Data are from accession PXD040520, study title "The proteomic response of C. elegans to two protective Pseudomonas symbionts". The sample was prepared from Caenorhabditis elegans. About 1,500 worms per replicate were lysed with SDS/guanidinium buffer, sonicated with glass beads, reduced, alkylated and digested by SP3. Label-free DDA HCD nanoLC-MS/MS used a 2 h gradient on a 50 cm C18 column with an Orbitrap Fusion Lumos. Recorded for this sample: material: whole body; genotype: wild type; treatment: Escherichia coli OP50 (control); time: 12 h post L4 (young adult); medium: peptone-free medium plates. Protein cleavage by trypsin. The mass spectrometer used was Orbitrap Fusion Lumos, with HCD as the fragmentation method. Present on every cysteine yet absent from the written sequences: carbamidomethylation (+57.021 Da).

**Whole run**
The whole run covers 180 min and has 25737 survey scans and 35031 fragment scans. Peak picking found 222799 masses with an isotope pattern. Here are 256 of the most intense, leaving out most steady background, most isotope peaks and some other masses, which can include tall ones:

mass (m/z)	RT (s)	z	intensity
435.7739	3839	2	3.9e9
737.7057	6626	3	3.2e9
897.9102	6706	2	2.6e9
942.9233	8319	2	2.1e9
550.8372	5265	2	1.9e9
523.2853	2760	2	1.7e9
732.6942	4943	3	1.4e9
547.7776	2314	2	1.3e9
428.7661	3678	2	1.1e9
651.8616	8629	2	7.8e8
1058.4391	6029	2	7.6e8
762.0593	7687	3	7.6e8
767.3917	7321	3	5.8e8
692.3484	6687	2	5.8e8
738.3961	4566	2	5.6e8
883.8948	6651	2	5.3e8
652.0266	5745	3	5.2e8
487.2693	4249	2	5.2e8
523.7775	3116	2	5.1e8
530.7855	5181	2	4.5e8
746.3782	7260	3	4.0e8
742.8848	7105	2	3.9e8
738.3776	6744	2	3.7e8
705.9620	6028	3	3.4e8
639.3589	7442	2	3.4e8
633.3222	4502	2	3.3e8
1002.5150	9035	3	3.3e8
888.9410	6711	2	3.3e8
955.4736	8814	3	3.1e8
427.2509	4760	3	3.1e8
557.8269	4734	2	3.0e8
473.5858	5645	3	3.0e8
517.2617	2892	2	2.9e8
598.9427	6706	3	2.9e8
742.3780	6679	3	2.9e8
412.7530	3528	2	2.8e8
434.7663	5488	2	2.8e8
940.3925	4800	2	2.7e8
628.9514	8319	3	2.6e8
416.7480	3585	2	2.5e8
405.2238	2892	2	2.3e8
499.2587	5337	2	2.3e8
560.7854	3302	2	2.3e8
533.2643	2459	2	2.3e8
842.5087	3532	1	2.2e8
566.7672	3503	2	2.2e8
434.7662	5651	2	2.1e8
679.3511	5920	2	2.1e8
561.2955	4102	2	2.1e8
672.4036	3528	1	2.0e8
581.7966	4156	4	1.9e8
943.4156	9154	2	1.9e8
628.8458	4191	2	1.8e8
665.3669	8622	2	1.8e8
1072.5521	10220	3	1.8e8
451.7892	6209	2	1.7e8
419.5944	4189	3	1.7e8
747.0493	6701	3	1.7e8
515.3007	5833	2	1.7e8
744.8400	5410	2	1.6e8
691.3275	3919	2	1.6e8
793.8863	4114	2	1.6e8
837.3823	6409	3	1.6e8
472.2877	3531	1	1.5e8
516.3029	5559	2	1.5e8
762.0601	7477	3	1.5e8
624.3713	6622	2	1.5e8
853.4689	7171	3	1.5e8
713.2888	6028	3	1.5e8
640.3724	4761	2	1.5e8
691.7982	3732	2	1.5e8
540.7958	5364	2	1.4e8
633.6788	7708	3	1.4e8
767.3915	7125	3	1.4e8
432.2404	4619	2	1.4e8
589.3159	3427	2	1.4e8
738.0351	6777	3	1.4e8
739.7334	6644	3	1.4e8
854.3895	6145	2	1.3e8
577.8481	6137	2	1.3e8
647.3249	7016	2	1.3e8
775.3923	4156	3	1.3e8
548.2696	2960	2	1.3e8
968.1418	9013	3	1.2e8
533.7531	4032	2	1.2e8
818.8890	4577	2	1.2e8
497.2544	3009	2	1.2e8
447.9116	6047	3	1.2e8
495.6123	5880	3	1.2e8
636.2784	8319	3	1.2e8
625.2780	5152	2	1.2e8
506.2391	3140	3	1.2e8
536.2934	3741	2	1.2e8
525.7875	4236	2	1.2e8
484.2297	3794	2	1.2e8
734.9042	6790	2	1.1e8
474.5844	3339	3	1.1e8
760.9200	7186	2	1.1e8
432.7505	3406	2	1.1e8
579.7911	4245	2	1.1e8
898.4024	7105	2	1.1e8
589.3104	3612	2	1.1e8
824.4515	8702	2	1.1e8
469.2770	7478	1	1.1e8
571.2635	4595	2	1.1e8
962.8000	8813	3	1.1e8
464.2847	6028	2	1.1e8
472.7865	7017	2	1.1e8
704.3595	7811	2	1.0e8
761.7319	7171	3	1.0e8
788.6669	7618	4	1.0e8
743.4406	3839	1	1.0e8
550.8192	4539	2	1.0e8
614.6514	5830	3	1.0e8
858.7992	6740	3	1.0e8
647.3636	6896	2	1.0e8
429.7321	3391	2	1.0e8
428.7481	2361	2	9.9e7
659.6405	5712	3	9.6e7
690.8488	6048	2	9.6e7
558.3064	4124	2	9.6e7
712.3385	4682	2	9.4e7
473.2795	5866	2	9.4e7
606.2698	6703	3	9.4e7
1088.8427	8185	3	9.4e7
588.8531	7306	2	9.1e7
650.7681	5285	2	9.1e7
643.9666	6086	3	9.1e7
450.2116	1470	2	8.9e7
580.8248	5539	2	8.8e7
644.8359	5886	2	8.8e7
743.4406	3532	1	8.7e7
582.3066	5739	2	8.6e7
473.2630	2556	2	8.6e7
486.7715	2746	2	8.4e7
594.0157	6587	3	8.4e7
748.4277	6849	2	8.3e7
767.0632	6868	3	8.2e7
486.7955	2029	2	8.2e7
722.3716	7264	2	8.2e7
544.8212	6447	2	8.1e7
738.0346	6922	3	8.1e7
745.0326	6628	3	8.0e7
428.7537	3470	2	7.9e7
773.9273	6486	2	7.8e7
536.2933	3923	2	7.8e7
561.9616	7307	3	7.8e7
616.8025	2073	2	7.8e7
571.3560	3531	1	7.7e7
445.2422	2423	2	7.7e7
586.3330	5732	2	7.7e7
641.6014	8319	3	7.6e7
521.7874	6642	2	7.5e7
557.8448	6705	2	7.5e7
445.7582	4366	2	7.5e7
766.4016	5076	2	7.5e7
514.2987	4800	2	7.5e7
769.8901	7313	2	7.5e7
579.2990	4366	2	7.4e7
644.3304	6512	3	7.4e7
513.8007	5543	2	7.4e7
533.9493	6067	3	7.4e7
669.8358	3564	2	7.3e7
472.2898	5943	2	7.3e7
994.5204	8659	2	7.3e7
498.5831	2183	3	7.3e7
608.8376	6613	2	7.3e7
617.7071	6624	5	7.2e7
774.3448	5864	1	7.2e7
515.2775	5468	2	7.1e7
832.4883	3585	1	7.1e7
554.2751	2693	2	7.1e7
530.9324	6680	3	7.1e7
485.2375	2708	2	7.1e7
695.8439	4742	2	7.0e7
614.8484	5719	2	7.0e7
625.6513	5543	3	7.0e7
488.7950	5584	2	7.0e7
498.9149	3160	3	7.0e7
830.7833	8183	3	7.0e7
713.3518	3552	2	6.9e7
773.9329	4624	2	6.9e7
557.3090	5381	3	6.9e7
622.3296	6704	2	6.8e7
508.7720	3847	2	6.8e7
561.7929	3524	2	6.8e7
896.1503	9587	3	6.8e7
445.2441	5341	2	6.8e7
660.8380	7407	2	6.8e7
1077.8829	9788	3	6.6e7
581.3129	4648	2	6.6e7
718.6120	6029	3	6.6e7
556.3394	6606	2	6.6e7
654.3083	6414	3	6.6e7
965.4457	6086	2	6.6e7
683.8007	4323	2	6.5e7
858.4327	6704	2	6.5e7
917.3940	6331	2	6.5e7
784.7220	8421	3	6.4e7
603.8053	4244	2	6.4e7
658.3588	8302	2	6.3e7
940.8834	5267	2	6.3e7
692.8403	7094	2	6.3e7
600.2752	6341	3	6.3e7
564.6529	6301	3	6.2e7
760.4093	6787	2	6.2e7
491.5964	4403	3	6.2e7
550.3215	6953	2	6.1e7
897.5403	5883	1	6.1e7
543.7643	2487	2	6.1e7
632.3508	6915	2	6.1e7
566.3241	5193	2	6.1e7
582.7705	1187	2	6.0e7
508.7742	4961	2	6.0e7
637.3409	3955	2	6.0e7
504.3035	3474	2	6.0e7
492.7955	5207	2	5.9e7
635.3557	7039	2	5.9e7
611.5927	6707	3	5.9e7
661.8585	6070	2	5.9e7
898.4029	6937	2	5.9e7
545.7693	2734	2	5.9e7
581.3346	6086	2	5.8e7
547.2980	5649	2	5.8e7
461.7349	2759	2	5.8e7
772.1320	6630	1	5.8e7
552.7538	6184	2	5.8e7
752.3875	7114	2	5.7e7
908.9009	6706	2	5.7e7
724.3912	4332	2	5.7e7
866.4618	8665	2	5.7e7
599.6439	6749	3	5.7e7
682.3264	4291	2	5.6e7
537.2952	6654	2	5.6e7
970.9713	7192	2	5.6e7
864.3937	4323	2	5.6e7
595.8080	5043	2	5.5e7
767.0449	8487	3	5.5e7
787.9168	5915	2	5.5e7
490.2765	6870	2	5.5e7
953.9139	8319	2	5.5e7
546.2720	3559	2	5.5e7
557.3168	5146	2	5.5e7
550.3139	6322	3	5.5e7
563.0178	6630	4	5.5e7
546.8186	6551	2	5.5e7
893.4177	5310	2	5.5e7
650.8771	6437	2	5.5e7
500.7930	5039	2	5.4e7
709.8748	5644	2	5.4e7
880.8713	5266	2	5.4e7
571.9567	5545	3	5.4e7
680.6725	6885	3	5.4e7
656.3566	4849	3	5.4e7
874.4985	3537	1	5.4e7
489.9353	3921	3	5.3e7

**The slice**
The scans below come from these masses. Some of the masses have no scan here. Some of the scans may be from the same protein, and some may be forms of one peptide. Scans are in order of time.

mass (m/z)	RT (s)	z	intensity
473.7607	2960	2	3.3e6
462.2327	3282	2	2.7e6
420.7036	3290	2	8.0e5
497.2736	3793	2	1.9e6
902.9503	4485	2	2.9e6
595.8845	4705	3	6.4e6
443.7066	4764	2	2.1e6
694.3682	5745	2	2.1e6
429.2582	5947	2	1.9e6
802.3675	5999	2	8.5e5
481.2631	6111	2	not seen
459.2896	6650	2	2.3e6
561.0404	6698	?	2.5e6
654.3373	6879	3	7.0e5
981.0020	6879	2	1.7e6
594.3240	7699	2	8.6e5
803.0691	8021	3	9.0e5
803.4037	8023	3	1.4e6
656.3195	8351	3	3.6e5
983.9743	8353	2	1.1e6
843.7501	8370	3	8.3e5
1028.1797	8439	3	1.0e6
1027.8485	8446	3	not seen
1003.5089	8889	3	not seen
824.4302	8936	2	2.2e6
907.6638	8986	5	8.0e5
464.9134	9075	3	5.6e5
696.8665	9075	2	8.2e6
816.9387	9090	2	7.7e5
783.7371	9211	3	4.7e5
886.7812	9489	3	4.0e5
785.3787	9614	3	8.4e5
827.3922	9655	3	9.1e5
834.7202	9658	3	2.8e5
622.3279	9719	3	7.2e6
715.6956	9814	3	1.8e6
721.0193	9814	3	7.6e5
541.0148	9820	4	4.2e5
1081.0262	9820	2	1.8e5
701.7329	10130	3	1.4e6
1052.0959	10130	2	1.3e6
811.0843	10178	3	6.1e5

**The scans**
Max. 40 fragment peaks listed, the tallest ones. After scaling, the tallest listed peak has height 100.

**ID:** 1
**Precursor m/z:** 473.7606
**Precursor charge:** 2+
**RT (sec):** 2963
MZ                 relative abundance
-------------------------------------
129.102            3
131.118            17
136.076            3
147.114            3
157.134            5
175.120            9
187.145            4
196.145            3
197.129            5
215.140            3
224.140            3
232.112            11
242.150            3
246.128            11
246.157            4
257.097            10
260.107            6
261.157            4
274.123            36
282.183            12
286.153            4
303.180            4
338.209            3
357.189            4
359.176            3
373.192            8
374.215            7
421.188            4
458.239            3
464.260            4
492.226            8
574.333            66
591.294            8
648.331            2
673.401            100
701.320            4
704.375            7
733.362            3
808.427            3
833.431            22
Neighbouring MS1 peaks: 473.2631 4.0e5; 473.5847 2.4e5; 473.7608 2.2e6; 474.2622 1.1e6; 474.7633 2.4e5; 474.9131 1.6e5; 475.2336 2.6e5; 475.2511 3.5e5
Putative peptide: LCVVTAGAR
Probability: 99%
Protein: L-lactate dehydrogenase (ldh-1, Q27888)
Interpreted peaks: 175.120 y(1) | 246.157 y(2) | 303.180 y(3) | 374.215 y(4) | 574.333 y(6) | 673.401 y(7) | 833.431 y(8) | 274.123 b(2) | 373.192 b(3) | 286.153 y(3)-NH3 | 357.189 y(4)-NH3 | 458.239 y(5)-NH3 | 246.128 a(2) | 232.112 int. CV-CO | 260.107 int. CV | 359.176 int. CVV

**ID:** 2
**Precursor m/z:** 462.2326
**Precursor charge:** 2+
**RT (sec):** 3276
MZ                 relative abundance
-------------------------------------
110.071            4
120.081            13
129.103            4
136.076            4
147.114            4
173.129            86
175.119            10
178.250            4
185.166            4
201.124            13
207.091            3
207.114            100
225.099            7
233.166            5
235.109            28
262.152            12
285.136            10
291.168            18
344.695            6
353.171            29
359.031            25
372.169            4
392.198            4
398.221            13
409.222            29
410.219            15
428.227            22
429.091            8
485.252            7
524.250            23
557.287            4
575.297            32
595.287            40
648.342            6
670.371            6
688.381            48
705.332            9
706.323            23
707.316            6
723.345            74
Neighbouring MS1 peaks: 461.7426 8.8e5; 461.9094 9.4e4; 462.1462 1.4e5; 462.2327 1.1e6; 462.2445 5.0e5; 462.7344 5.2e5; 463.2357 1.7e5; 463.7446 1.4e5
Putative peptide: SIQADFSR
Probability: 99%
Protein: Dimethylglycine dehydrogenase, mitochondrial (CELE_Y37E3.17, A0A486WWC6)
Interpreted peaks: 175.119 y(1) | 262.152 y(2) | 409.222 y(3) | 524.250 y(4) | 595.287 y(5) | 723.345 y(6) | 201.124 b(2) | 392.198 y(3)-NH3 | 705.332 y(6)-H2O | 706.323 y(6)-NH3 | 353.171 y(6)-H2O^2 | 173.129 a(2) | 120.081 imm(F)
Probably co-isolated: SFLFHSGK, charge 2, m/z 461.74; its peaks: 147.114 y(1) | 235.109 b(2) | 291.168 y(3) | 428.227 y(4) | 575.297 y(5) | 688.381 y(6)

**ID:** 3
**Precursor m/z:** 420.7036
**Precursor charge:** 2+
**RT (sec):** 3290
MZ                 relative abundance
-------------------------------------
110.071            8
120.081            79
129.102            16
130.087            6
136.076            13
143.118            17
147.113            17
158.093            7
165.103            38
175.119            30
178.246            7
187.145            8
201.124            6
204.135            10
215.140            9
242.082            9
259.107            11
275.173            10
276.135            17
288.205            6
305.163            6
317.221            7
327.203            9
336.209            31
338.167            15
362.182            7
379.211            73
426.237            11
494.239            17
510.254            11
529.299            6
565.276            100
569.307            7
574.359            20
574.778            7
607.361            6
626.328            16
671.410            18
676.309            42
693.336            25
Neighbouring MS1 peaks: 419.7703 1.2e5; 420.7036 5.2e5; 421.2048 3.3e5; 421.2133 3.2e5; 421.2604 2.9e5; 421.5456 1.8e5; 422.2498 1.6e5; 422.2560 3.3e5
Putative peptide: FQADGFR
Probability: 98%
Protein: Glycogen [starch] synthase (gsy-1, Q9U2D9)
Interpreted peaks: 175.119 y(1) | 379.211 y(3) | 494.239 y(4) | 565.276 y(5) | 693.336 y(6) | 276.135 b(2) | 158.093 y(1)-NH3 | 305.163 y(2)-NH3 | 362.182 y(3)-NH3 | 676.309 y(6)-NH3 | 338.167 y(6)-H2O^2 | 259.107 b(2)-NH3 | 120.081 imm(F)

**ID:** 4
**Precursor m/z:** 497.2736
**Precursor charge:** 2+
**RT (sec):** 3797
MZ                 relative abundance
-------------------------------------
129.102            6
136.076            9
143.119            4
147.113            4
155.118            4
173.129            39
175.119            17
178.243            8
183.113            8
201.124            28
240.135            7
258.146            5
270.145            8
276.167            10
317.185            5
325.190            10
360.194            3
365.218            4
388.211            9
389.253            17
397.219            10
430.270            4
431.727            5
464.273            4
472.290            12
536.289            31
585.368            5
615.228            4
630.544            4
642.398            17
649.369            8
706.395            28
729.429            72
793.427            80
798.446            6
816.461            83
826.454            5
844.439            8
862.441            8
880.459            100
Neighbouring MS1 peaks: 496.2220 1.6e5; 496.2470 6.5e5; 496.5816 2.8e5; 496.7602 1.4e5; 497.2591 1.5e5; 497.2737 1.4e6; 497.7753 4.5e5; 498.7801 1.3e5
Putative peptide: ISSGLM[+15.9949]LTR
Probability: 99%
Protein: Dimethylglycine dehydrogenase, mitochondrial (CELE_Y37E3.17, A0A486WWC6)
Interpreted peaks: 175.119 y(1) | 276.167 y(2) | 389.253 y(3) | 536.289 y(4) | 649.369 y(5) | 325.190 y(5)^2 | 706.395 y(6) | 793.427 y(7) | 397.219 y(7)^2 | 880.459 y(8) | 201.124 b(2) | 472.290 y(4)-CH4SO | 642.398 y(6)-CH4SO | 729.429 y(7)-CH4SO | 365.218 y(7)-CH4SO^2 | 388.211 y(7)-H2O^2 | 816.461 y(8)-CH4SO | 862.441 y(8)-H2O | 431.727 y(8)-H2O^2 | 183.113 b(2)-H2O | 270.145 b(3)-H2O | 173.129 a(2) | 240.135 int. SGL-H2O | 258.146 int. SGL

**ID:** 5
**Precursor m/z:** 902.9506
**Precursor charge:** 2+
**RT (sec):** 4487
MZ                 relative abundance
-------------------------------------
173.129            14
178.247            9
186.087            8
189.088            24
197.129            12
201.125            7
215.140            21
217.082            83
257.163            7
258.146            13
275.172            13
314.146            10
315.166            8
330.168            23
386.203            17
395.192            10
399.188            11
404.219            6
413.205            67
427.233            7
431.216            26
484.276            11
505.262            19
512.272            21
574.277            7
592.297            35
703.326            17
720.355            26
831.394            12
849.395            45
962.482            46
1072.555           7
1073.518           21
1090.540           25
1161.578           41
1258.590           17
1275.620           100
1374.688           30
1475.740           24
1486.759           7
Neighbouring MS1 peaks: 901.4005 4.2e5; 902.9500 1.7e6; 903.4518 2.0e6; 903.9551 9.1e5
Putative peptide: SEITVNAQLEQSTEQK
Probability: 99%
Protein: Vitellogenin-5 (vit-5, P06125)
Interpreted peaks: 275.172 y(2) | 404.219 y(3) | 505.262 y(4) | 592.297 y(5) | 720.355 y(6) | 849.395 y(7) | 962.482 y(8) | 1090.540 y(9) | 1161.578 y(10) | 1275.620 y(11) | 1374.688 y(12) | 1475.740 y(13) | 217.082 b(2) | 330.168 b(3) | 431.216 b(4) | 257.163 y(2)-H2O | 258.146 y(2)-NH3 | 386.203 y(3)-H2O | 703.326 y(6)-NH3 | 831.394 y(7)-H2O | 1073.518 y(9)-NH3 | 1258.590 y(11)-NH3 | 413.205 b(4)-H2O | 512.272 b(5)-H2O | 189.088 a(2) | 173.129 int. TV-CO | 186.087 int. NA | 197.129 int. IT-H2O | 201.125 int. TV | 215.140 int. IT | 314.146 int. NAQ | 315.166 int. TVN | 427.233 int. NAQL

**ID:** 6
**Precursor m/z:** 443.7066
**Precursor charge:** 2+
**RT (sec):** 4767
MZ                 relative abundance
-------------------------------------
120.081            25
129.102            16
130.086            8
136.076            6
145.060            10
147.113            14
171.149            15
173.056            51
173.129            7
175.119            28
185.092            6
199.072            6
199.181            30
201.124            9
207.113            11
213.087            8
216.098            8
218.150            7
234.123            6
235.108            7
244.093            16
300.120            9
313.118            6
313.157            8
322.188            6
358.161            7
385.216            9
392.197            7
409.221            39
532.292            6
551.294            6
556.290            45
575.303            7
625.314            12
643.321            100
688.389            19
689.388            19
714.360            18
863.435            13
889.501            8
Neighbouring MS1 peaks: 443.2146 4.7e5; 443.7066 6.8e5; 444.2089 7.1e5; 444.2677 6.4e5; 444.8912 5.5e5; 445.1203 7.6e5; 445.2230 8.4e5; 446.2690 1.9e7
Putative peptide: DGASFSFR
Probability: 99%
Protein: Dimethylglycine dehydrogenase, mitochondrial (CELE_Y37E3.17, A0A486WWC6)
Interpreted peaks: 175.119 y(1) | 322.188 y(2) | 409.221 y(3) | 556.290 y(4) | 643.321 y(5) | 714.360 y(6) | 173.056 b(2) | 244.093 b(3) | 392.197 y(3)-NH3 | 625.314 y(5)-H2O | 313.157 y(5)-H2O^2 | 313.118 b(4)-H2O | 145.060 a(2) | 216.098 a(3) | 207.113 int. SF-CO | 235.108 int. SF | 120.081 imm(F)

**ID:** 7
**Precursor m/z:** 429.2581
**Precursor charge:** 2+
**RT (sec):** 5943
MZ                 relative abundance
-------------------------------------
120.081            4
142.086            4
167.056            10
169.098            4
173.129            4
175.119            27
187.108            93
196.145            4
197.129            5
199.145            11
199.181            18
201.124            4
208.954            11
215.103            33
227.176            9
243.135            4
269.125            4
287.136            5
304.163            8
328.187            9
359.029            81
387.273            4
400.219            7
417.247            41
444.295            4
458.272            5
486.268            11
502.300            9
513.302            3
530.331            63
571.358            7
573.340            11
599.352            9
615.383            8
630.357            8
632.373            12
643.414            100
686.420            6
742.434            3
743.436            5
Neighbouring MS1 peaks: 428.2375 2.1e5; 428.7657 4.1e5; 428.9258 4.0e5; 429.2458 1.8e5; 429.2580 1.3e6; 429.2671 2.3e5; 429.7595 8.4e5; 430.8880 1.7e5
Putative peptide: DVLLLER
Probability: 99%
Protein: Dimethylglycine dehydrogenase, mitochondrial (CELE_Y37E3.17, A0A486WWC6)
Interpreted peaks: 175.119 y(1) | 304.163 y(2) | 417.247 y(3) | 530.331 y(4) | 643.414 y(5) | 215.103 b(2) | 328.187 b(3) | 287.136 y(2)-NH3 | 400.219 y(3)-NH3 | 513.302 y(4)-NH3 | 187.108 a(2) | 199.181 int. LL-CO | 227.176 int. LL | 243.135 int. LE

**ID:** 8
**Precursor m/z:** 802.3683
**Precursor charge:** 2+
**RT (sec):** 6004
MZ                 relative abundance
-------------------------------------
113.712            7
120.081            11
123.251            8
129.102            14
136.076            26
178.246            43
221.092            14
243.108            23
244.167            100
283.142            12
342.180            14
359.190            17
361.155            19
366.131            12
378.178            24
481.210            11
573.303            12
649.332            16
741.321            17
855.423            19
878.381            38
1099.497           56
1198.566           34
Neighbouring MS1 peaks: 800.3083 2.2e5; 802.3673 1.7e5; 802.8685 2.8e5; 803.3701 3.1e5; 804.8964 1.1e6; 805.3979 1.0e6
Putative peptide: YGGGAVDESYFVDPK
Probability: 90%
Protein: Protein ctg-1 (ctg-1, O17907)
Interpreted peaks: 244.167 y(2) | 359.190 y(3) | 855.423 y(7) | 1099.497 y(9) | 1198.566 y(10) | 221.092 b(2) | 129.102 y(1)-H2O | 243.108 int. GGGA | 120.081 imm(F) | 136.076 imm(Y)

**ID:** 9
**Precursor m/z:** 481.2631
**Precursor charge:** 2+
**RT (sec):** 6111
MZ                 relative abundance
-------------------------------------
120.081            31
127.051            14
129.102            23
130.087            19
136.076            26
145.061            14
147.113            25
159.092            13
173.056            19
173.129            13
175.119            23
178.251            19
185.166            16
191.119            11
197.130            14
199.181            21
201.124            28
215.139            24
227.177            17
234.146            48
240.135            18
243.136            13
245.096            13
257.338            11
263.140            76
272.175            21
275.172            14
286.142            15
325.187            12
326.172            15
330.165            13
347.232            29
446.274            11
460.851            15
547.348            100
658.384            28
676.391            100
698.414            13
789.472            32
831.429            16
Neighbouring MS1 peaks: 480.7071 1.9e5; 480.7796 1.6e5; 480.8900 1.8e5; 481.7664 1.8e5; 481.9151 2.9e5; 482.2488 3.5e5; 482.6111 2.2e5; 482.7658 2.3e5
Putative peptide: GDLESLLSK
Probability: 99%
Protein: Xenotropic and polytropic retrovirus receptor 1 homolog (CELE_Y39A1A.22, Q9XX10)
Interpreted peaks: 147.113 y(1) | 234.146 y(2) | 347.232 y(3) | 547.348 y(5) | 676.391 y(6) | 789.472 y(7) | 173.056 b(2) | 286.142 b(3) | 129.102 y(1)-H2O | 130.087 y(1)-NH3 | 658.384 y(6)-H2O | 145.061 a(2) | 173.129 int. SL-CO | 199.181 int. LL-CO | 201.124 int. SL | 215.139 int. LE-CO | 227.177 int. LL | 243.136 int. LE

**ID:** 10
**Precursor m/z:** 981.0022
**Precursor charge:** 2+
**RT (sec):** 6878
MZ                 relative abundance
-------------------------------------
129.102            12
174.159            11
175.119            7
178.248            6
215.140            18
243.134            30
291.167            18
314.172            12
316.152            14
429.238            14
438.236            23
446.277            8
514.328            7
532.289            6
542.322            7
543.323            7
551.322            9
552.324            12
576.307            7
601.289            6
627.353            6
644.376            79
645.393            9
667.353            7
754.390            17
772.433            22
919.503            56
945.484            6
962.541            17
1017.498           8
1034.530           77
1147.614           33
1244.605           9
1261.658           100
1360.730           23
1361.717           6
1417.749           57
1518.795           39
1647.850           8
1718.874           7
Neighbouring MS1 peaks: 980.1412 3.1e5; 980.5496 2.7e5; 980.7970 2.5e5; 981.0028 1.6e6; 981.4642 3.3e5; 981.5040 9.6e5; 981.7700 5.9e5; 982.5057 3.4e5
Putative peptide: LEAETGVNIDFQPTGTIR
Probability: 99%
Protein: Dimethylglycine dehydrogenase, mitochondrial (CELE_Y37E3.17, A0A486WWC6)
Interpreted peaks: 175.119 y(1) | 446.277 y(4) | 644.376 y(6) | 772.433 y(7) | 919.503 y(8) | 1034.530 y(9) | 1147.614 y(10) | 1261.658 y(11) | 1360.730 y(12) | 1417.749 y(13) | 1518.795 y(14) | 1647.850 y(15) | 1718.874 y(16) | 243.134 b(2) | 314.172 b(3) | 601.289 b(6) | 627.353 y(6)-NH3 | 1017.498 y(9)-NH3 | 215.140 a(2)

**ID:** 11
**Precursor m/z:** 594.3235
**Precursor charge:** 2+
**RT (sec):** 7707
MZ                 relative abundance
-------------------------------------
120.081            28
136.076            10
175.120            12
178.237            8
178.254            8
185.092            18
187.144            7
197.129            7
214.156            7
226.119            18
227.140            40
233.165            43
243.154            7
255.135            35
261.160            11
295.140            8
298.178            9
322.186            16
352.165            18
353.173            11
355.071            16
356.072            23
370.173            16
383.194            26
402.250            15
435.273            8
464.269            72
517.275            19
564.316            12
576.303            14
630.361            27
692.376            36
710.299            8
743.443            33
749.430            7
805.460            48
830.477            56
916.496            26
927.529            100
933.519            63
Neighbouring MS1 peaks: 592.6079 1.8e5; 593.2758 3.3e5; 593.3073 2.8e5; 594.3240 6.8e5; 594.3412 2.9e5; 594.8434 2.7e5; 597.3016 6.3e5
Putative peptide: [+26.0157]-VEQLQEIFR
Probability: 75%
Protein: Vitellogenin-5 (vit-5, P06125), if the peptide is right
Interpreted peaks: 175.120 y(1) | 322.186 y(2) | 435.273 y(3) | 564.316 y(4) | 692.376 y(5) | 805.460 y(6) | 933.519 y(7) | 255.135 b(2) | 383.194 b(3) | 916.496 y(7)-NH3 | 227.140 a(2) | 120.081 imm(F)

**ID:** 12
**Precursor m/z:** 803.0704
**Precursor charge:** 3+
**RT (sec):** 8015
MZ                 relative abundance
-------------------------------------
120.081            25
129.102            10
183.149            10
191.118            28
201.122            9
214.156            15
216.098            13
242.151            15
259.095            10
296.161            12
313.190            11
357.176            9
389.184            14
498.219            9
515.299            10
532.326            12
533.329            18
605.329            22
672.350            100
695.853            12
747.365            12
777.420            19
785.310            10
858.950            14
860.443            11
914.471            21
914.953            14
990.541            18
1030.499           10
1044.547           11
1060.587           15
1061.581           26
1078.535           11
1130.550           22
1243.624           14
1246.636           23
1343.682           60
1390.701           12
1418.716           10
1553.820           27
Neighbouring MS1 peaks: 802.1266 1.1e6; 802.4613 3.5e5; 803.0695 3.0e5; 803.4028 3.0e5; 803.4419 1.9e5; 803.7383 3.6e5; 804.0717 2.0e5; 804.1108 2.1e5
Putative peptide: AFTNEQLNVFLTDHTAPFVDK
Probability: 90%
Protein: C3H1-type domain-containing protein (rbm-26, A0A2K5ATS7)
Interpreted peaks: 605.329 y(5) | 777.420 y(7) | 914.471 y(8) | 1130.550 y(10) | 1243.624 y(11) | 1390.701 y(12) | 695.853 y(12)^2 | 858.950 y(15)^2 | 129.102 y(1)-H2O | 191.118 a(2) | 120.081 imm(F)

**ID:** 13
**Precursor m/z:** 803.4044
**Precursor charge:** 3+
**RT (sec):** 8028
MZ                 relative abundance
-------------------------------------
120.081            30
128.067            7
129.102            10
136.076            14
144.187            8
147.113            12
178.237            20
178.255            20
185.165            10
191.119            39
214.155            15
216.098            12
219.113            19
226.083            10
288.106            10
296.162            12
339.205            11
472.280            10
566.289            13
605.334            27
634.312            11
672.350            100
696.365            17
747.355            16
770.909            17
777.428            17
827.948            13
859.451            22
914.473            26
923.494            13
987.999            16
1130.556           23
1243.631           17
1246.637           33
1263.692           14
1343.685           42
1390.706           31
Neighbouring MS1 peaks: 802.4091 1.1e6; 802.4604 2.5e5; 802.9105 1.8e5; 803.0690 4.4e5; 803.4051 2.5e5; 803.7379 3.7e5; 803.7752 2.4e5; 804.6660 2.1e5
Putative peptide: AFTNEQLNVFLTDHTAPFVDK selected as M+1
Probability: 85%
Protein: C3H1-type domain-containing protein (rbm-26, A0A2K5ATS7)
Interpreted peaks: 147.113 y(1) | 605.334 y(5) | 777.428 y(7) | 914.473 y(8) | 1130.556 y(10) | 1243.631 y(11) | 1390.706 y(12) | 219.113 b(2) | 129.102 y(1)-H2O | 191.119 a(2) | 120.081 imm(F)

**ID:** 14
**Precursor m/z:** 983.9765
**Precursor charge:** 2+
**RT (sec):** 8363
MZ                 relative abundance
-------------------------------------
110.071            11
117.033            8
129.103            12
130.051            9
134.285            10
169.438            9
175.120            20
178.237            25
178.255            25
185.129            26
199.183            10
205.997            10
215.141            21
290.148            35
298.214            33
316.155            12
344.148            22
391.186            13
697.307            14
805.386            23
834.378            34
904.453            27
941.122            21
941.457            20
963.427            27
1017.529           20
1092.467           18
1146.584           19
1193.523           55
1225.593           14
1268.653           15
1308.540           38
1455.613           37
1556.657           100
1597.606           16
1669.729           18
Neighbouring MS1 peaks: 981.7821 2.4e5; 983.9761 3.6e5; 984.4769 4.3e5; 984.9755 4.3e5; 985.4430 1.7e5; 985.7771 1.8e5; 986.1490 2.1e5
Putative peptide: LALITFDTEEGCVLDDR
Probability: 99%
Protein: Dimethylglycine dehydrogenase, mitochondrial (CELE_Y37E3.17, A0A486WWC6)
Interpreted peaks: 175.120 y(1) | 290.148 y(2) | 834.378 y(7) | 963.427 y(8) | 1092.467 y(9) | 1193.523 y(10) | 1308.540 y(11) | 1455.613 y(12) | 1556.657 y(13) | 1669.729 y(14) | 185.129 b(2) | 298.214 b(3) | 215.141 int. IT | 344.148 int. LDD

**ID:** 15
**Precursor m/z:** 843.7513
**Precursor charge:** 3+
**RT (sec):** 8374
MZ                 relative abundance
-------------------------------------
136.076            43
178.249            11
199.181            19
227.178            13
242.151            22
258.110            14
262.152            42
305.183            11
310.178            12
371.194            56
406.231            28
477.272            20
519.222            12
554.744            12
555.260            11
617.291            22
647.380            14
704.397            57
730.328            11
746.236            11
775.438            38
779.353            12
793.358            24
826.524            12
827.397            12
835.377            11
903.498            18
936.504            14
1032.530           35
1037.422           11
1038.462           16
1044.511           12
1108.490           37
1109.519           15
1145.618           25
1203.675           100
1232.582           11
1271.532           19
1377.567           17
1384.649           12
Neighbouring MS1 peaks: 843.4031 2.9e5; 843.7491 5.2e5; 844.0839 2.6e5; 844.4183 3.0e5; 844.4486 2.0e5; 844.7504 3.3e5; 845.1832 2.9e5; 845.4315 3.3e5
Putative peptide: LLYECNPM[+15.9949]AYIIEQAGGLATTGK
Probability: 99%
Protein: Fructose-1,6-bisphosphatase isozyme 2 (fbp-1, G5EBJ7)
Interpreted peaks: 305.183 y(3) | 406.231 y(4) | 477.272 y(5) | 647.380 y(7) | 704.397 y(8) | 775.438 y(9) | 903.498 y(10) | 1032.530 y(11) | 1145.618 y(12) | 227.178 b(2) | 793.358 b(6) | 1108.490 b(9) | 1271.532 b(10) | 1384.649 b(11) | 199.181 a(2) | 242.151 int. GLA | 258.110 int. EQ | 371.194 int. IEQ | 136.076 imm(Y)

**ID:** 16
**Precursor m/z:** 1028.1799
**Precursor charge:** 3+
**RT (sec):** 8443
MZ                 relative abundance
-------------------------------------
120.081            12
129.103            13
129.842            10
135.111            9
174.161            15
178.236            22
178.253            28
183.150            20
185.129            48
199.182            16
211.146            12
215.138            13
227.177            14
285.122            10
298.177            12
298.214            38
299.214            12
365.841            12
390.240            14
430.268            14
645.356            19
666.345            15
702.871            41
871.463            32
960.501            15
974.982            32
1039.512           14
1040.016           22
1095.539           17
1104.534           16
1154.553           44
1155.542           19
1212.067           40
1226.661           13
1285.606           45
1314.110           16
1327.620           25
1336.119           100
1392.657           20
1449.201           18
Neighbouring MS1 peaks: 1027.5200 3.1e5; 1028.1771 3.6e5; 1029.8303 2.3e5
Putative peptide: LALITFDTEEGCVLDDRYVPSGNEVIR selected as M+1
Probability: 90%
Protein: Dimethylglycine dehydrogenase, mitochondrial (CELE_Y37E3.17, A0A486WWC6)
Interpreted peaks: 871.463 y(8) | 645.356 y(11)^2 | 702.871 y(12)^2 | 1039.512 y(18)^2 | 1212.067 y(21)^2 | 1285.606 y(22)^2 | 1336.119 y(23)^2 | 1392.657 y(24)^2 | 1449.201 y(25)^2 | 185.129 b(2) | 298.214 b(3) | 974.982 b(17)^2 | 1154.553 b(20)^2 | 1327.620 y(23)-NH3^2 | 199.182 int. LI-CO | 215.138 int. IT | 227.177 int. LI | 120.081 imm(F) | 1040.016 y(18)^2 M+1

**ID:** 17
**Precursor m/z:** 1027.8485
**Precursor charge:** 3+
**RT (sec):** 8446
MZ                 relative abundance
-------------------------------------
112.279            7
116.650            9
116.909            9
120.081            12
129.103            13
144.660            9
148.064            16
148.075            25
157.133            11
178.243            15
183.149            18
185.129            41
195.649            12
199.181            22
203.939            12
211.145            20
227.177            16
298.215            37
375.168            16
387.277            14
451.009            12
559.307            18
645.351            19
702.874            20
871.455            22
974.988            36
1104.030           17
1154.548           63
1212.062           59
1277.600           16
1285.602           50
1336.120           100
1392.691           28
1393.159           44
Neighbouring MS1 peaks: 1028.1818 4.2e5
Putative peptide: LALITFDTEEGCVLDDRYVPSGNEVIR
Probability: 90%
Protein: Dimethylglycine dehydrogenase, mitochondrial (CELE_Y37E3.17, A0A486WWC6)
Interpreted peaks: 387.277 y(3) | 871.455 y(8) | 645.351 y(11)^2 | 702.874 y(12)^2 | 1104.030 y(19)^2 | 1212.062 y(21)^2 | 1285.602 y(22)^2 | 1336.120 y(23)^2 | 185.129 b(2) | 298.215 b(3) | 974.988 b(17)^2 | 1154.548 b(20)^2 | 157.133 a(2) | 199.181 int. LI-CO | 227.177 int. LI | 120.081 imm(F)

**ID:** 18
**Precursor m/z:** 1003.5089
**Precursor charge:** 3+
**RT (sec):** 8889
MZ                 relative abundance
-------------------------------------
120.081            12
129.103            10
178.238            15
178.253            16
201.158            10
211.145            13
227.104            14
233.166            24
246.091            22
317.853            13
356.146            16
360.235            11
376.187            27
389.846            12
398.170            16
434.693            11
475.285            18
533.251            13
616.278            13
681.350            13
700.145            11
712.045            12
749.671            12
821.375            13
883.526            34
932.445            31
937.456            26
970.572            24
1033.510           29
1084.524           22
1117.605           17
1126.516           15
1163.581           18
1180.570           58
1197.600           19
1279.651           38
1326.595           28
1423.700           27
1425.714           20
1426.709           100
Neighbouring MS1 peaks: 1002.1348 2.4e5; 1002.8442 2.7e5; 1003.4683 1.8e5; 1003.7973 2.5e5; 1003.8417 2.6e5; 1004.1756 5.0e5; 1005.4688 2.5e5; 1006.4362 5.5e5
Putative peptide: IFDICLQGHLPEPEELM[+15.9949]SPADNILLK
Probability: 90%
Protein: Glycogen [starch] synthase (gsy-1, Q9U2D9)
Interpreted peaks: 883.526 y(8) | 970.572 y(9) | 1117.605 y(10) | 376.187 b(3) | 1084.524 b(9) | 1197.600 b(10) | 1423.700 b(12) | 129.103 y(1)-H2O | 1180.570 b(10)-NH3 | 937.456 b(16)-H2O^2 | 233.166 a(2) | 356.146 int. EPE | 398.170 int. PADN | 120.081 imm(F)

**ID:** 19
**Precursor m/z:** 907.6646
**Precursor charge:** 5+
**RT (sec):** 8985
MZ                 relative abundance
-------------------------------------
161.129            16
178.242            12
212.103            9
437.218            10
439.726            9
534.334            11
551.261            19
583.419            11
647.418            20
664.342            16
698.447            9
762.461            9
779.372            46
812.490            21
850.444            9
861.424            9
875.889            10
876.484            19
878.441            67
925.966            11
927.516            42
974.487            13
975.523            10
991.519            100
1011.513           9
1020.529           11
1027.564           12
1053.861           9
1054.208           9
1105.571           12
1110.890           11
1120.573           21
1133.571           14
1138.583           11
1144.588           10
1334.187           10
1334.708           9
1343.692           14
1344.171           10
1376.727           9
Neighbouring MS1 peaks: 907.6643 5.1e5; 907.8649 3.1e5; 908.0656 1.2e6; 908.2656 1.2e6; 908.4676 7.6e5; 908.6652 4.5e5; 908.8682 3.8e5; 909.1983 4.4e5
Putative peptide: no confident match

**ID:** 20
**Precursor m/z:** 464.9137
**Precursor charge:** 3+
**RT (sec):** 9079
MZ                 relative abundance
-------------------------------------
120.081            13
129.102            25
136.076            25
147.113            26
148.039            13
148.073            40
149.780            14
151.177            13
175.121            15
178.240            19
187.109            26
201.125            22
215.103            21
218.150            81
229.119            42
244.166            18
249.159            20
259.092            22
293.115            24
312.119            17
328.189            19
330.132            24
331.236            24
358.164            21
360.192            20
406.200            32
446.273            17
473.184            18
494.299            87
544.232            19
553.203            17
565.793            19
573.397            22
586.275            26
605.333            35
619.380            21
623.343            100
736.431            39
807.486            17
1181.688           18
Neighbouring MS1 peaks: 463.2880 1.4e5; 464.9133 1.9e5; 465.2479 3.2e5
Putative peptide: LDVEEALEYLAK
Probability: 99%
Protein: Fructose-1,6-bisphosphatase isozyme 2 (fbp-1, G5EBJ7)
Interpreted peaks: 147.113 y(1) | 218.150 y(2) | 331.236 y(3) | 494.299 y(4) | 623.343 y(5) | 736.431 y(6) | 229.119 b(2) | 328.189 b(3) | 586.275 b(5) | 129.102 y(1)-H2O | 605.333 y(5)-H2O | 201.125 a(2) | 187.109 int. DV-CO | 215.103 int. DV | 259.092 int. EE | 293.115 int. EY | 312.119 int. EEA-H2O | 330.132 int. EEA | 358.164 int. VEE | 406.200 int. LEY | 136.076 imm(Y)

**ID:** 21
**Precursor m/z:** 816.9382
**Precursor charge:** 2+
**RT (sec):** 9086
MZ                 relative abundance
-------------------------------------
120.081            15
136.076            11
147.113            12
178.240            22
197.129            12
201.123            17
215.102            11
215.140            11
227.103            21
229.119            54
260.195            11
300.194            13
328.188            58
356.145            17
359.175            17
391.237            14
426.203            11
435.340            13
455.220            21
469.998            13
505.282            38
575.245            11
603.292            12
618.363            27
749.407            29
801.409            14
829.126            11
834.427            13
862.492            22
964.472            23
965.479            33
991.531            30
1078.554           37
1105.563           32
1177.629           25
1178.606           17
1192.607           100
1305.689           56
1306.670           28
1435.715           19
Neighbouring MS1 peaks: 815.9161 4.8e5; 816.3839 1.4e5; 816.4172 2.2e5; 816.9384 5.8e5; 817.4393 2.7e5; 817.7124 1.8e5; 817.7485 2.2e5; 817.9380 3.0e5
Putative peptide: LDVLSNELMINMLK
Probability: 99%
Protein: Fructose-1,6-bisphosphatase isozyme 2 (fbp-1, G5EBJ7)
Interpreted peaks: 147.113 y(1) | 260.195 y(2) | 391.237 y(3) | 505.282 y(4) | 618.363 y(5) | 749.407 y(6) | 862.492 y(7) | 991.531 y(8) | 1105.563 y(9) | 1192.607 y(10) | 1305.689 y(11) | 229.119 b(2) | 328.188 b(3) | 201.123 a(2) | 300.194 a(3) | 215.102 int. DV | 359.175 int. MIN

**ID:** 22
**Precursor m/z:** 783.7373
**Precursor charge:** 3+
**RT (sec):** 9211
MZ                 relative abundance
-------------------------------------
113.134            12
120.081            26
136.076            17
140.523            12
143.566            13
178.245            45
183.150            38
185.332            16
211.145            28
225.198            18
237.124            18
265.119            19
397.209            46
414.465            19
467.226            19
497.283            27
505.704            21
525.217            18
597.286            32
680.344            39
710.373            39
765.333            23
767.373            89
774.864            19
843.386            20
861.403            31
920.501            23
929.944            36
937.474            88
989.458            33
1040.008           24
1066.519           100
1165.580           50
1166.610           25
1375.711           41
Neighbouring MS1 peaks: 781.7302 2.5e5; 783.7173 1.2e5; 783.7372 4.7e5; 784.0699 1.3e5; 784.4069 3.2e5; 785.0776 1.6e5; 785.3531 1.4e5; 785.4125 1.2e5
Putative peptide: YTPLADAEIPLVEGLSNVYER
Probability: 90%
Protein: Cytochrome P450 (cyp-25a1, Q27477)
Interpreted peaks: 467.226 y(3) | 680.344 y(5) | 767.373 y(6) | 937.474 y(8) | 1066.519 y(9) | 1165.580 y(10) | 1375.711 y(12) | 265.119 b(2) | 861.403 b(8) | 843.386 b(8)-H2O | 1166.610 b(11)-H2O | 237.124 a(2) | 183.150 int. PL-CO | 211.145 int. PL | 397.209 int. PLAD | 597.286 int. PLADAE | 136.076 imm(Y)

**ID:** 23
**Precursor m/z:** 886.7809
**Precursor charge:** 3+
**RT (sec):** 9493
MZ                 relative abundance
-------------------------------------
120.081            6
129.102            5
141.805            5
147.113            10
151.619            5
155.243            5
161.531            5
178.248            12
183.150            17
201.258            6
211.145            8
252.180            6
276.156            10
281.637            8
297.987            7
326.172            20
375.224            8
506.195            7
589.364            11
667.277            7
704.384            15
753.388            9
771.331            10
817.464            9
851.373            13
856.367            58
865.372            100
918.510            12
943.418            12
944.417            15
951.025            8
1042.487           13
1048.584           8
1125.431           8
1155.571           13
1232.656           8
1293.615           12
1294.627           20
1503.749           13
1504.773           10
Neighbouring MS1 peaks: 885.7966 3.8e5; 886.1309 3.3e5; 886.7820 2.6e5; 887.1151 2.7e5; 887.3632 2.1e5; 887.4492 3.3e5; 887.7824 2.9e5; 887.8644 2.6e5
Putative peptide: YKEMDYIVLPIDMETIDTLVEK
Probability: 99%
Protein: Vitellogenin-5 (vit-5, P06125)
Interpreted peaks: 147.113 y(1) | 276.156 y(2) | 375.224 y(3) | 589.364 y(5) | 704.384 y(6) | 817.464 y(7) | 918.510 y(8) | 1293.615 y(11) | 1503.749 y(13) | 667.277 b(5) | 943.418 b(7) | 1042.487 b(8) | 1155.571 b(9) | 129.102 y(1)-H2O | 326.172 int. PID

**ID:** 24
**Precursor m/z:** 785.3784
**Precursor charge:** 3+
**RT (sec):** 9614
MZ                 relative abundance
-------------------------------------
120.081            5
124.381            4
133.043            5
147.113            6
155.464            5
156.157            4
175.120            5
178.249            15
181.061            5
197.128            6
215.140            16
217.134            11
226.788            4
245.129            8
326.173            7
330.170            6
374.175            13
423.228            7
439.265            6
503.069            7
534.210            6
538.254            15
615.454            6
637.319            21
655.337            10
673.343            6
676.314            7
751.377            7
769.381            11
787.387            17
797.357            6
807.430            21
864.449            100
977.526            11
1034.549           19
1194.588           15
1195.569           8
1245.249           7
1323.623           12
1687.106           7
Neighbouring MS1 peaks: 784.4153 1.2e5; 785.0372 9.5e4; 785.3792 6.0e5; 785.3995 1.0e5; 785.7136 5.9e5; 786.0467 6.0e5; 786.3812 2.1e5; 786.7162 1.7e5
Putative peptide: ELTLDTNPFECGIGGLVDFEK
Probability: 99%
Protein: Dimethylglycine dehydrogenase, mitochondrial (CELE_Y37E3.17, A0A486WWC6)
Interpreted peaks: 147.113 y(1) | 423.228 y(3) | 538.254 y(4) | 637.319 y(5) | 807.430 y(7) | 864.449 y(8) | 977.526 y(9) | 1034.549 y(10) | 1194.588 y(11) | 1323.623 y(12) | 673.343 b(6) | 787.387 b(7) | 326.173 b(3)-H2O | 655.337 b(6)-H2O | 769.381 b(7)-H2O | 215.140 a(2) | 217.134 int. PF-CO | 245.129 int. PF | 330.170 int. TLD | 374.175 int. PFE | 120.081 imm(F) | 133.043 imm(C(cam))

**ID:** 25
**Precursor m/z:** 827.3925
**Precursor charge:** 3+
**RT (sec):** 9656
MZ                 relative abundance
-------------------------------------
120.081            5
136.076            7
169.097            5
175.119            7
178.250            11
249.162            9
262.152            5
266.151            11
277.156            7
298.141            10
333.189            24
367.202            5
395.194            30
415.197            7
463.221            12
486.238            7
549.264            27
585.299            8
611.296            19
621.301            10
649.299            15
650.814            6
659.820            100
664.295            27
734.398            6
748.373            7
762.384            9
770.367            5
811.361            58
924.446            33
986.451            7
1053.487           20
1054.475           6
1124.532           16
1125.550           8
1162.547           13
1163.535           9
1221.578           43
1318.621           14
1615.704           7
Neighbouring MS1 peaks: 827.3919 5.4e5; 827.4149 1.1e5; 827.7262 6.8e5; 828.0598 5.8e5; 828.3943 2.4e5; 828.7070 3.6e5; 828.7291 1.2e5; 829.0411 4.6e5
Putative peptide: YLADWIVDGEPPAELFDTDASR
Probability: 99%
Protein: Dimethylglycine dehydrogenase, mitochondrial (CELE_Y37E3.17, A0A486WWC6)
Interpreted peaks: 175.119 y(1) | 262.152 y(2) | 333.189 y(3) | 549.264 y(5) | 664.295 y(6) | 811.361 y(7) | 924.446 y(8) | 1053.487 y(9) | 1124.532 y(10) | 1221.578 y(11) | 611.296 y(11)^2 | 1318.621 y(12) | 659.820 y(12)^2 | 277.156 b(2) | 463.221 b(4) | 649.299 b(5) | 762.384 b(6) | 1162.547 b(10) | 650.814 y(12)-H2O^2 | 249.162 a(2) | 169.097 int. PA | 266.151 int. PPA | 298.141 int. PAE | 395.194 int. EPPA | 415.197 int. DWI | 486.238 int. LADW | 120.081 imm(F) | 136.076 imm(Y)

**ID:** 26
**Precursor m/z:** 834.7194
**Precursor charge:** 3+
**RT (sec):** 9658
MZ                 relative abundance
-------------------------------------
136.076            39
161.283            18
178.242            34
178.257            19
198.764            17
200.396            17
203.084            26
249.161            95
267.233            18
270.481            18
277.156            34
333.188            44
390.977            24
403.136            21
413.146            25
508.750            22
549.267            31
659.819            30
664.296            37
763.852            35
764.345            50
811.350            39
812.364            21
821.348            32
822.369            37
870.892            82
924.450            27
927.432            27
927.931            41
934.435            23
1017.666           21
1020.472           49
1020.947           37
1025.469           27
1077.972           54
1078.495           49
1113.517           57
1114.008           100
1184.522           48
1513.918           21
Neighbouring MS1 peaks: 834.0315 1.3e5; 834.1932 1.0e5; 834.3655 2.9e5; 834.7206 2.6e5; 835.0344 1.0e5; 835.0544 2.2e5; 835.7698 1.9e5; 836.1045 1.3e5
Against scan 25, the neutral mass is about 21.98 Da heavier. The peaks in common include that scan's b(2), y(3), y(5), y(6), y(7), y(8) and y(12)^2. Moved by the same mass: that scan's b(10) to 1184.522.
Putative peptide: YLADWIVDGEPPAELFDTDASR plus a sodium ion in place of a proton (+21.982 Da), site not determined
Probability: 90%
Protein: Dimethylglycine dehydrogenase, mitochondrial (CELE_Y37E3.17, A0A486WWC6)
Interpreted peaks: 333.188 y(3) | 549.267 y(5) | 664.296 y(6) | 811.350 y(7) | 924.450 y(8) | 659.819 y(12)^2 | 763.852 y(14)^2 | 821.348 y(15)^2 | 870.892 y(16)^2 | 927.432 y(17)^2 | 1020.472 y(18)^2 | 1077.972 y(19)^2 | 1113.517 y(20)^2 | 277.156 b(2) | 1184.522 b(10) | 812.364 y(15)-H2O^2 | 249.161 a(2) | 136.076 imm(Y) | 927.931 y(17)^2 M+1 | 1114.008 y(20)^2 M+1

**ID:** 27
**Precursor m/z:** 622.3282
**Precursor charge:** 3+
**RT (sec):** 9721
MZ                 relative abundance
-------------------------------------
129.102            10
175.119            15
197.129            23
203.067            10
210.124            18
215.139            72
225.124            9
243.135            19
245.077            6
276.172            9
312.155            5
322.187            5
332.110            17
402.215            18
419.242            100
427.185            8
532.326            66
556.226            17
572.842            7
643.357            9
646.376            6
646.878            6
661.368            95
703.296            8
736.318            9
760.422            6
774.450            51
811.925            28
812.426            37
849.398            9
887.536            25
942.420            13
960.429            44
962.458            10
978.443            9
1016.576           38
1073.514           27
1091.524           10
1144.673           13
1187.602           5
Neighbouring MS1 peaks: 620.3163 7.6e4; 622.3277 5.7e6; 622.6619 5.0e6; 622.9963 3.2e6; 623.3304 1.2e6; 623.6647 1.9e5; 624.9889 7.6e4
Putative peptide: ELSDEFKELLELPFR
Probability: 99%
Protein: Vitellogenin-5 (vit-5, P06125)
Interpreted peaks: 175.119 y(1) | 322.187 y(2) | 419.242 y(3) | 210.124 y(3)^2 | 532.326 y(4) | 661.368 y(5) | 774.450 y(6) | 887.536 y(7) | 1016.576 y(8) | 1144.673 y(9) | 572.842 y(9)^2 | 646.376 y(10)^2 | 811.925 y(13)^2 | 243.135 b(2) | 849.398 b(7) | 978.443 b(8) | 1091.524 b(9) | 402.215 y(3)-NH3 | 643.357 y(5)-H2O | 225.124 b(2)-H2O | 312.155 b(3)-H2O | 427.185 b(4)-H2O | 556.226 b(5)-H2O | 703.296 b(6)-H2O | 960.429 b(8)-H2O | 1073.514 b(9)-H2O | 215.139 a(2) | 203.067 int. SD | 245.077 int. DE | 276.172 int. FK | 332.110 int. SDE | 646.878 y(10)^2 M+1 | 812.426 y(13)^2 M+1

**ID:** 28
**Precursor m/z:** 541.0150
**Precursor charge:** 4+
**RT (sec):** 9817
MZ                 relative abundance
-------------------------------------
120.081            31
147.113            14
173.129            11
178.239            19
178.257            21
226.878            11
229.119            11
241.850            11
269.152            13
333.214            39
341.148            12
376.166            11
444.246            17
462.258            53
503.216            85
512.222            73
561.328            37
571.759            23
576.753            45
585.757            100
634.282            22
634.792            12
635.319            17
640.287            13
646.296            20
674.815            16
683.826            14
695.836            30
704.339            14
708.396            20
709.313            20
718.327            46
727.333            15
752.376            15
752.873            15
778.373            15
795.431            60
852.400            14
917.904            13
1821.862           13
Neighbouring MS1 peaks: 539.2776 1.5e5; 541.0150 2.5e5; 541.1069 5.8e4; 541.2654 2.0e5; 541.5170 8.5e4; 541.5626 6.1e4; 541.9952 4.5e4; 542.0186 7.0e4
Putative peptide: EQTVAELVDFPVSFVESVK + a calcium ion in place of two protons (+37.947 Da) (site open)
Probability: 90%
Protein: Vitellogenin-5 (vit-5, P06125)
Interpreted peaks: 147.113 y(1) | 333.214 y(3) | 462.258 y(4) | 561.328 y(5) | 708.396 y(6) | 795.431 y(7) | 646.296 y(11)^2 | 695.836 y(12)^2 | 752.376 y(13)^2 | 444.246 y(4)-H2O | 341.148 b(3)-H2O | 120.081 imm(F) | 752.873 y(13)^2 M+1

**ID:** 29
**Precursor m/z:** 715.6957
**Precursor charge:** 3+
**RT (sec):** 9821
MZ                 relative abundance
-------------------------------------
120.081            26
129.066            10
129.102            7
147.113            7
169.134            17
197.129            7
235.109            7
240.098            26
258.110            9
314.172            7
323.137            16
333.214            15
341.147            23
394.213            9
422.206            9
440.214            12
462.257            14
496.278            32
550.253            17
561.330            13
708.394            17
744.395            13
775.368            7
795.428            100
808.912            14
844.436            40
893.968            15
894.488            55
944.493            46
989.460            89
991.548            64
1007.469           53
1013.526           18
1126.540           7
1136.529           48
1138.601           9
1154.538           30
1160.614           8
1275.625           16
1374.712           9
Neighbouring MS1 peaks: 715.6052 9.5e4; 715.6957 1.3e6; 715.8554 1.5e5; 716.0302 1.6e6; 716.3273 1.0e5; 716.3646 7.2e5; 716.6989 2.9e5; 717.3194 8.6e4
Relative to scan 28, the neutral mass is about 15.97 Da lighter. Recurring here: scan 28's y(1), y(3), y(4), y(5), y(6) and y(7). Moved by the same mass, divided by the ion's charge: that scan's y(13)^2 to 744.395.
Putative peptide: EQTVAELVDFPVSFVESVK + a sodium ion in place of a proton (+21.982 Da) (site open)
Probability: 90%
Protein: Vitellogenin-5 (vit-5, P06125)
Interpreted peaks: 147.113 y(1) | 333.214 y(3) | 462.257 y(4) | 561.330 y(5) | 708.394 y(6) | 795.428 y(7) | 894.488 y(8) | 991.548 y(9) | 496.278 y(9)^2 | 1275.625 y(11) | 744.395 y(13)^2 | 808.912 y(14)^2 | 844.436 y(15)^2 | 893.968 y(16)^2 | 944.493 y(17)^2 | 258.110 b(2) | 1007.469 b(9) | 1154.538 b(10) | 129.102 y(1)-H2O | 240.098 b(2)-H2O | 341.147 b(3)-H2O | 440.214 b(4)-H2O | 989.460 b(9)-H2O | 1136.529 b(10)-H2O | 1126.540 a(10) | 169.134 int. PV-CO | 197.129 int. PV | 235.109 int. SF | 314.172 int. AEL | 120.081 imm(F)

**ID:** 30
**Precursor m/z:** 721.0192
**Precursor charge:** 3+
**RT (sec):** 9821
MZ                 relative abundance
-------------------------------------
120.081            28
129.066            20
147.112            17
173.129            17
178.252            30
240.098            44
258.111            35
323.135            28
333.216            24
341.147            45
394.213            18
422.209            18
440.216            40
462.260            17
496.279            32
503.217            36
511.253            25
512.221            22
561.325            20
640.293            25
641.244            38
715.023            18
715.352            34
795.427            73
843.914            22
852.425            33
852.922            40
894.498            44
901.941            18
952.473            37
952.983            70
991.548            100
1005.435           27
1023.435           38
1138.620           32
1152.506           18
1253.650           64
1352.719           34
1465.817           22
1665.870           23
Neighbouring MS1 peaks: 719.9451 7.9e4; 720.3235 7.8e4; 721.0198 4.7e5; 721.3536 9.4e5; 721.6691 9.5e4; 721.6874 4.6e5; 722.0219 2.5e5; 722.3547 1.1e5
The same neutral mass as scan 28, at another charge and at about the same time. A modification may sit on another residue here, which would move the fragments between the two sites. Recurring here: scan 28's y(1), y(3), y(4), y(5) and y(7).
Putative peptide: EQTVAELVDFPVSFVESVK with a potassium ion in place of a proton (+37.956 Da) (unlocalised)
Probability: 90%
Protein: Vitellogenin-5 (vit-5, P06125)
Interpreted peaks: 147.112 y(1) | 333.216 y(3) | 462.260 y(4) | 561.325 y(5) | 795.427 y(7) | 894.498 y(8) | 991.548 y(9) | 496.279 y(9)^2 | 1138.620 y(10) | 1253.650 y(11) | 1352.719 y(12) | 1465.817 y(13) | 852.425 y(15)^2 | 901.941 y(16)^2 | 952.473 y(17)^2 | 258.111 b(2) | 1023.435 b(9) | 843.914 y(15)-NH3^2 | 240.098 b(2)-H2O | 341.147 b(3)-H2O | 440.216 b(4)-H2O | 511.253 b(5)-H2O | 1005.435 b(9)-H2O | 1152.506 b(10)-H2O | 715.023 prec-H2O^3 | 715.352 prec-NH3^3 | 120.081 imm(F) | 852.922 y(15)^2 M+1

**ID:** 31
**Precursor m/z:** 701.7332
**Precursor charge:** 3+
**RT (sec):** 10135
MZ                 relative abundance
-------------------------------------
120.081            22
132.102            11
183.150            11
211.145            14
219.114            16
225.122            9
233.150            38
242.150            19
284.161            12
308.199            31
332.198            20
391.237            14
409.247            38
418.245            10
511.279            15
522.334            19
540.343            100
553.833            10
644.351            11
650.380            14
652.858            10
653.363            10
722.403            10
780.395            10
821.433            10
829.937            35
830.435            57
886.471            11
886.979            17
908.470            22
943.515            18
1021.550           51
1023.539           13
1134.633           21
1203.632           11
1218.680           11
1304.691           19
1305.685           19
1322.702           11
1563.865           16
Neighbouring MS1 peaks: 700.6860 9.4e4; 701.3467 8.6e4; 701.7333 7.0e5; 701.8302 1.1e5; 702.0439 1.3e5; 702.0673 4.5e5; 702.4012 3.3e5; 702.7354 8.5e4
Putative peptide: IQFPHVADLLTSIQPPLTL
Probability: 99%
Protein: Eukaryotic translation initiation factor 3 subunit K (eif-3.K, Q9XUP3)
Interpreted peaks: 132.102 y(1) | 233.150 y(2) | 540.343 y(5) | 242.150 b(2) | 722.403 b(6) | 908.470 b(8) | 1021.550 b(9) | 511.279 b(9)^2 | 1134.633 b(10) | 1322.702 b(12) | 1563.865 b(14) | 522.334 y(5)-H2O | 225.122 b(2)-NH3 | 1304.691 b(12)-H2O | 1305.685 b(12)-NH3 | 652.858 b(12)-H2O^2 | 183.150 int. PL-CO | 211.145 int. PL | 308.199 int. PPL | 409.247 int. PPLT | 120.081 imm(F) | 653.363 b(12)-H2O^2 M+1

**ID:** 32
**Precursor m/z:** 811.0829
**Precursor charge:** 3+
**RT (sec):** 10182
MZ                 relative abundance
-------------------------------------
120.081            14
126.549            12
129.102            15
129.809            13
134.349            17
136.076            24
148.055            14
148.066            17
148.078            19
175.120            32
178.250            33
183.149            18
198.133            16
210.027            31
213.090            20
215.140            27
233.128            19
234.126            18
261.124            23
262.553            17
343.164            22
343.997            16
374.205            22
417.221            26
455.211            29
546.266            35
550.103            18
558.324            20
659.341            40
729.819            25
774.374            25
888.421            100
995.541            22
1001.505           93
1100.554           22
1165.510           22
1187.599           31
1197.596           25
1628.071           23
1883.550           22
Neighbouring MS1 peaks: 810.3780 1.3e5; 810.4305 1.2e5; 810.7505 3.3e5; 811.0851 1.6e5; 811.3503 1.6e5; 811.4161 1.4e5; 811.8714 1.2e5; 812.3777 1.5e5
Putative peptide: EIETLITNVETSVINDLEAGNR selected as M+1
Probability: 90%
Protein: Xenotropic and polytropic retrovirus receptor 1 homolog (CELE_Y39A1A.22, Q9XX10)
Interpreted peaks: 175.120 y(1) | 417.221 y(4) | 546.266 y(5) | 659.341 y(6) | 774.374 y(7) | 888.421 y(8) | 1001.505 y(9) | 1100.554 y(10) | 1187.599 y(11) | 455.211 b(4)-H2O | 995.541 b(9)-H2O | 215.140 a(2) | 343.164 int. NVE

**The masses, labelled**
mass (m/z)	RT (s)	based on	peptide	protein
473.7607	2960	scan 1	LCVVTAGAR	ldh-1
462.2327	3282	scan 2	SIQADFSR	Dimethylglycine dehydrogenase, mitochondrial (A0A486WWC6)
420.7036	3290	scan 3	FQADGFR	gsy-1
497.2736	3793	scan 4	ISSGLM[+15.9949]LTR	Dimethylglycine dehydrogenase, mitochondrial (A0A486WWC6)
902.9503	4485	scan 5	SEITVNAQLEQSTEQK	vit-5
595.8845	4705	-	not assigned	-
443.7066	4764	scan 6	DGASFSFR	Dimethylglycine dehydrogenase, mitochondrial (A0A486WWC6)
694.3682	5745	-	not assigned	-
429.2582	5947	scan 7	DVLLLER	Dimethylglycine dehydrogenase, mitochondrial (A0A486WWC6)
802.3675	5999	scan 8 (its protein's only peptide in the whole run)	YGGGAVDESYFVDPK	ctg-1 (rests on one peptide)
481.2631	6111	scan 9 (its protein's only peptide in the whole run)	GDLESLLSK	Xenotropic and polytropic retrovirus receptor 1 homolog (Q9XX10) (rests on one peptide)
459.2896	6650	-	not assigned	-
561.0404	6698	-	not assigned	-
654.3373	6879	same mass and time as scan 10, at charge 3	LEAETGVNIDFQPTGTIR	Dimethylglycine dehydrogenase, mitochondrial (A0A486WWC6)
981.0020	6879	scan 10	LEAETGVNIDFQPTGTIR	Dimethylglycine dehydrogenase, mitochondrial (A0A486WWC6)
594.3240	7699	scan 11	[+26.0157]-VEQLQEIFR (uncertain)	vit-5, if the peptide is right
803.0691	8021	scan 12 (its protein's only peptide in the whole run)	AFTNEQLNVFLTDHTAPFVDK	rbm-26 (rests on one peptide)
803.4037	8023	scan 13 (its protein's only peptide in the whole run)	AFTNEQLNVFLTDHTAPFVDK selected as M+1	rbm-26 (rests on one peptide)
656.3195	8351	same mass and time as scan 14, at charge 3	LALITFDTEEGCVLDDR	Dimethylglycine dehydrogenase, mitochondrial (A0A486WWC6)
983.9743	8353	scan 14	LALITFDTEEGCVLDDR	Dimethylglycine dehydrogenase, mitochondrial (A0A486WWC6)
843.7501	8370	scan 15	LLYECNPM[+15.9949]AYIIEQAGGLATTGK	fbp-1
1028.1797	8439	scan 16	LALITFDTEEGCVLDDRYVPSGNEVIR selected as M+1	Dimethylglycine dehydrogenase, mitochondrial (A0A486WWC6)
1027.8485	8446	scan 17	LALITFDTEEGCVLDDRYVPSGNEVIR	Dimethylglycine dehydrogenase, mitochondrial (A0A486WWC6)
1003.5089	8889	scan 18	IFDICLQGHLPEPEELM[+15.9949]SPADNILLK	gsy-1
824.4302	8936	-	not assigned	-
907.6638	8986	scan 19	not assigned	-
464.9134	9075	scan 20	LDVEEALEYLAK	fbp-1
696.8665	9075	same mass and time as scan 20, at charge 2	LDVEEALEYLAK	fbp-1
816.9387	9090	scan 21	LDVLSNELMINMLK	fbp-1
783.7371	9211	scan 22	YTPLADAEIPLVEGLSNVYER	cyp-25a1
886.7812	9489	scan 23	YKEMDYIVLPIDMETIDTLVEK	vit-5
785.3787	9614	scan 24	ELTLDTNPFECGIGGLVDFEK	Dimethylglycine dehydrogenase, mitochondrial (A0A486WWC6)
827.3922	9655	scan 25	YLADWIVDGEPPAELFDTDASR	Dimethylglycine dehydrogenase, mitochondrial (A0A486WWC6)
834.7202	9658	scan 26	YLADWIVDGEPPAELFDTDASR, carrying a sodium ion in place of a proton (+21.982 Da) at an undetermined site	Dimethylglycine dehydrogenase, mitochondrial (A0A486WWC6)
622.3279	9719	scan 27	ELSDEFKELLELPFR	vit-5
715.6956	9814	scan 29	EQTVAELVDFPVSFVESVK with a sodium ion in place of a proton (+21.982 Da) (unlocalised)	vit-5
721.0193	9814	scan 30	EQTVAELVDFPVSFVESVK + a potassium ion in place of a proton (+37.956 Da) (site open)	vit-5
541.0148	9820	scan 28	EQTVAELVDFPVSFVESVK with a calcium ion in place of two protons (+37.947 Da) (unlocalised)	vit-5
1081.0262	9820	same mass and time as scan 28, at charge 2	EQTVAELVDFPVSFVESVK with a calcium ion in place of two protons (+37.947 Da); the site is not settled	vit-5
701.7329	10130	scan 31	IQFPHVADLLTSIQPPLTL	eif-3.K
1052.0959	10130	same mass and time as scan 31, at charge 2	IQFPHVADLLTSIQPPLTL	eif-3.K
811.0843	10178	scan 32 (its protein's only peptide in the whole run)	EIETLITNVETSVINDLEAGNR selected as M+1	Xenotropic and polytropic retrovirus receptor 1 homolog (Q9XX10) (rests on one peptide)

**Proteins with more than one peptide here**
- Scans 2, 4, 6, 7, 10, 14, 16, 17, 24, 25 and 26: 9 peptides of Dimethylglycine dehydrogenase, mitochondrial (CELE_Y37E3.17, A0A486WWC6). These scans cover residues 53-59, 107-124, 325-332, 395-416, 464-471, 540-548, 708-728 and 752-778 of its 840 residues.
- Scans 3 and 18: 2 peptides of Glycogen [starch] synthase (gsy-1, Q9U2D9). These scans cover residues 111-117 and 426-451 of its 672 residues.
- Scans 5, 23, 27, 28, 29 and 30: 4 peptides of Vitellogenin-5 (vit-5, P06125). These scans cover residues 98-112, 773-794, 1165-1180 and 1577-1595 of its 1603 residues. Scan 11 may belong here too.
- Scans 9 and 32: 2 peptides of Xenotropic and polytropic retrovirus receptor 1 homolog (CELE_Y39A1A.22, Q9XX10). These scans cover residues 183-204 and 645-653 of its 710 residues.
- Scans 15, 20 and 21: 3 peptides of Fructose-1,6-bisphosphatase isozyme 2 (fbp-1, G5EBJ7). These scans cover residues 78-91, 282-304 and 327-338 of its 341 residues.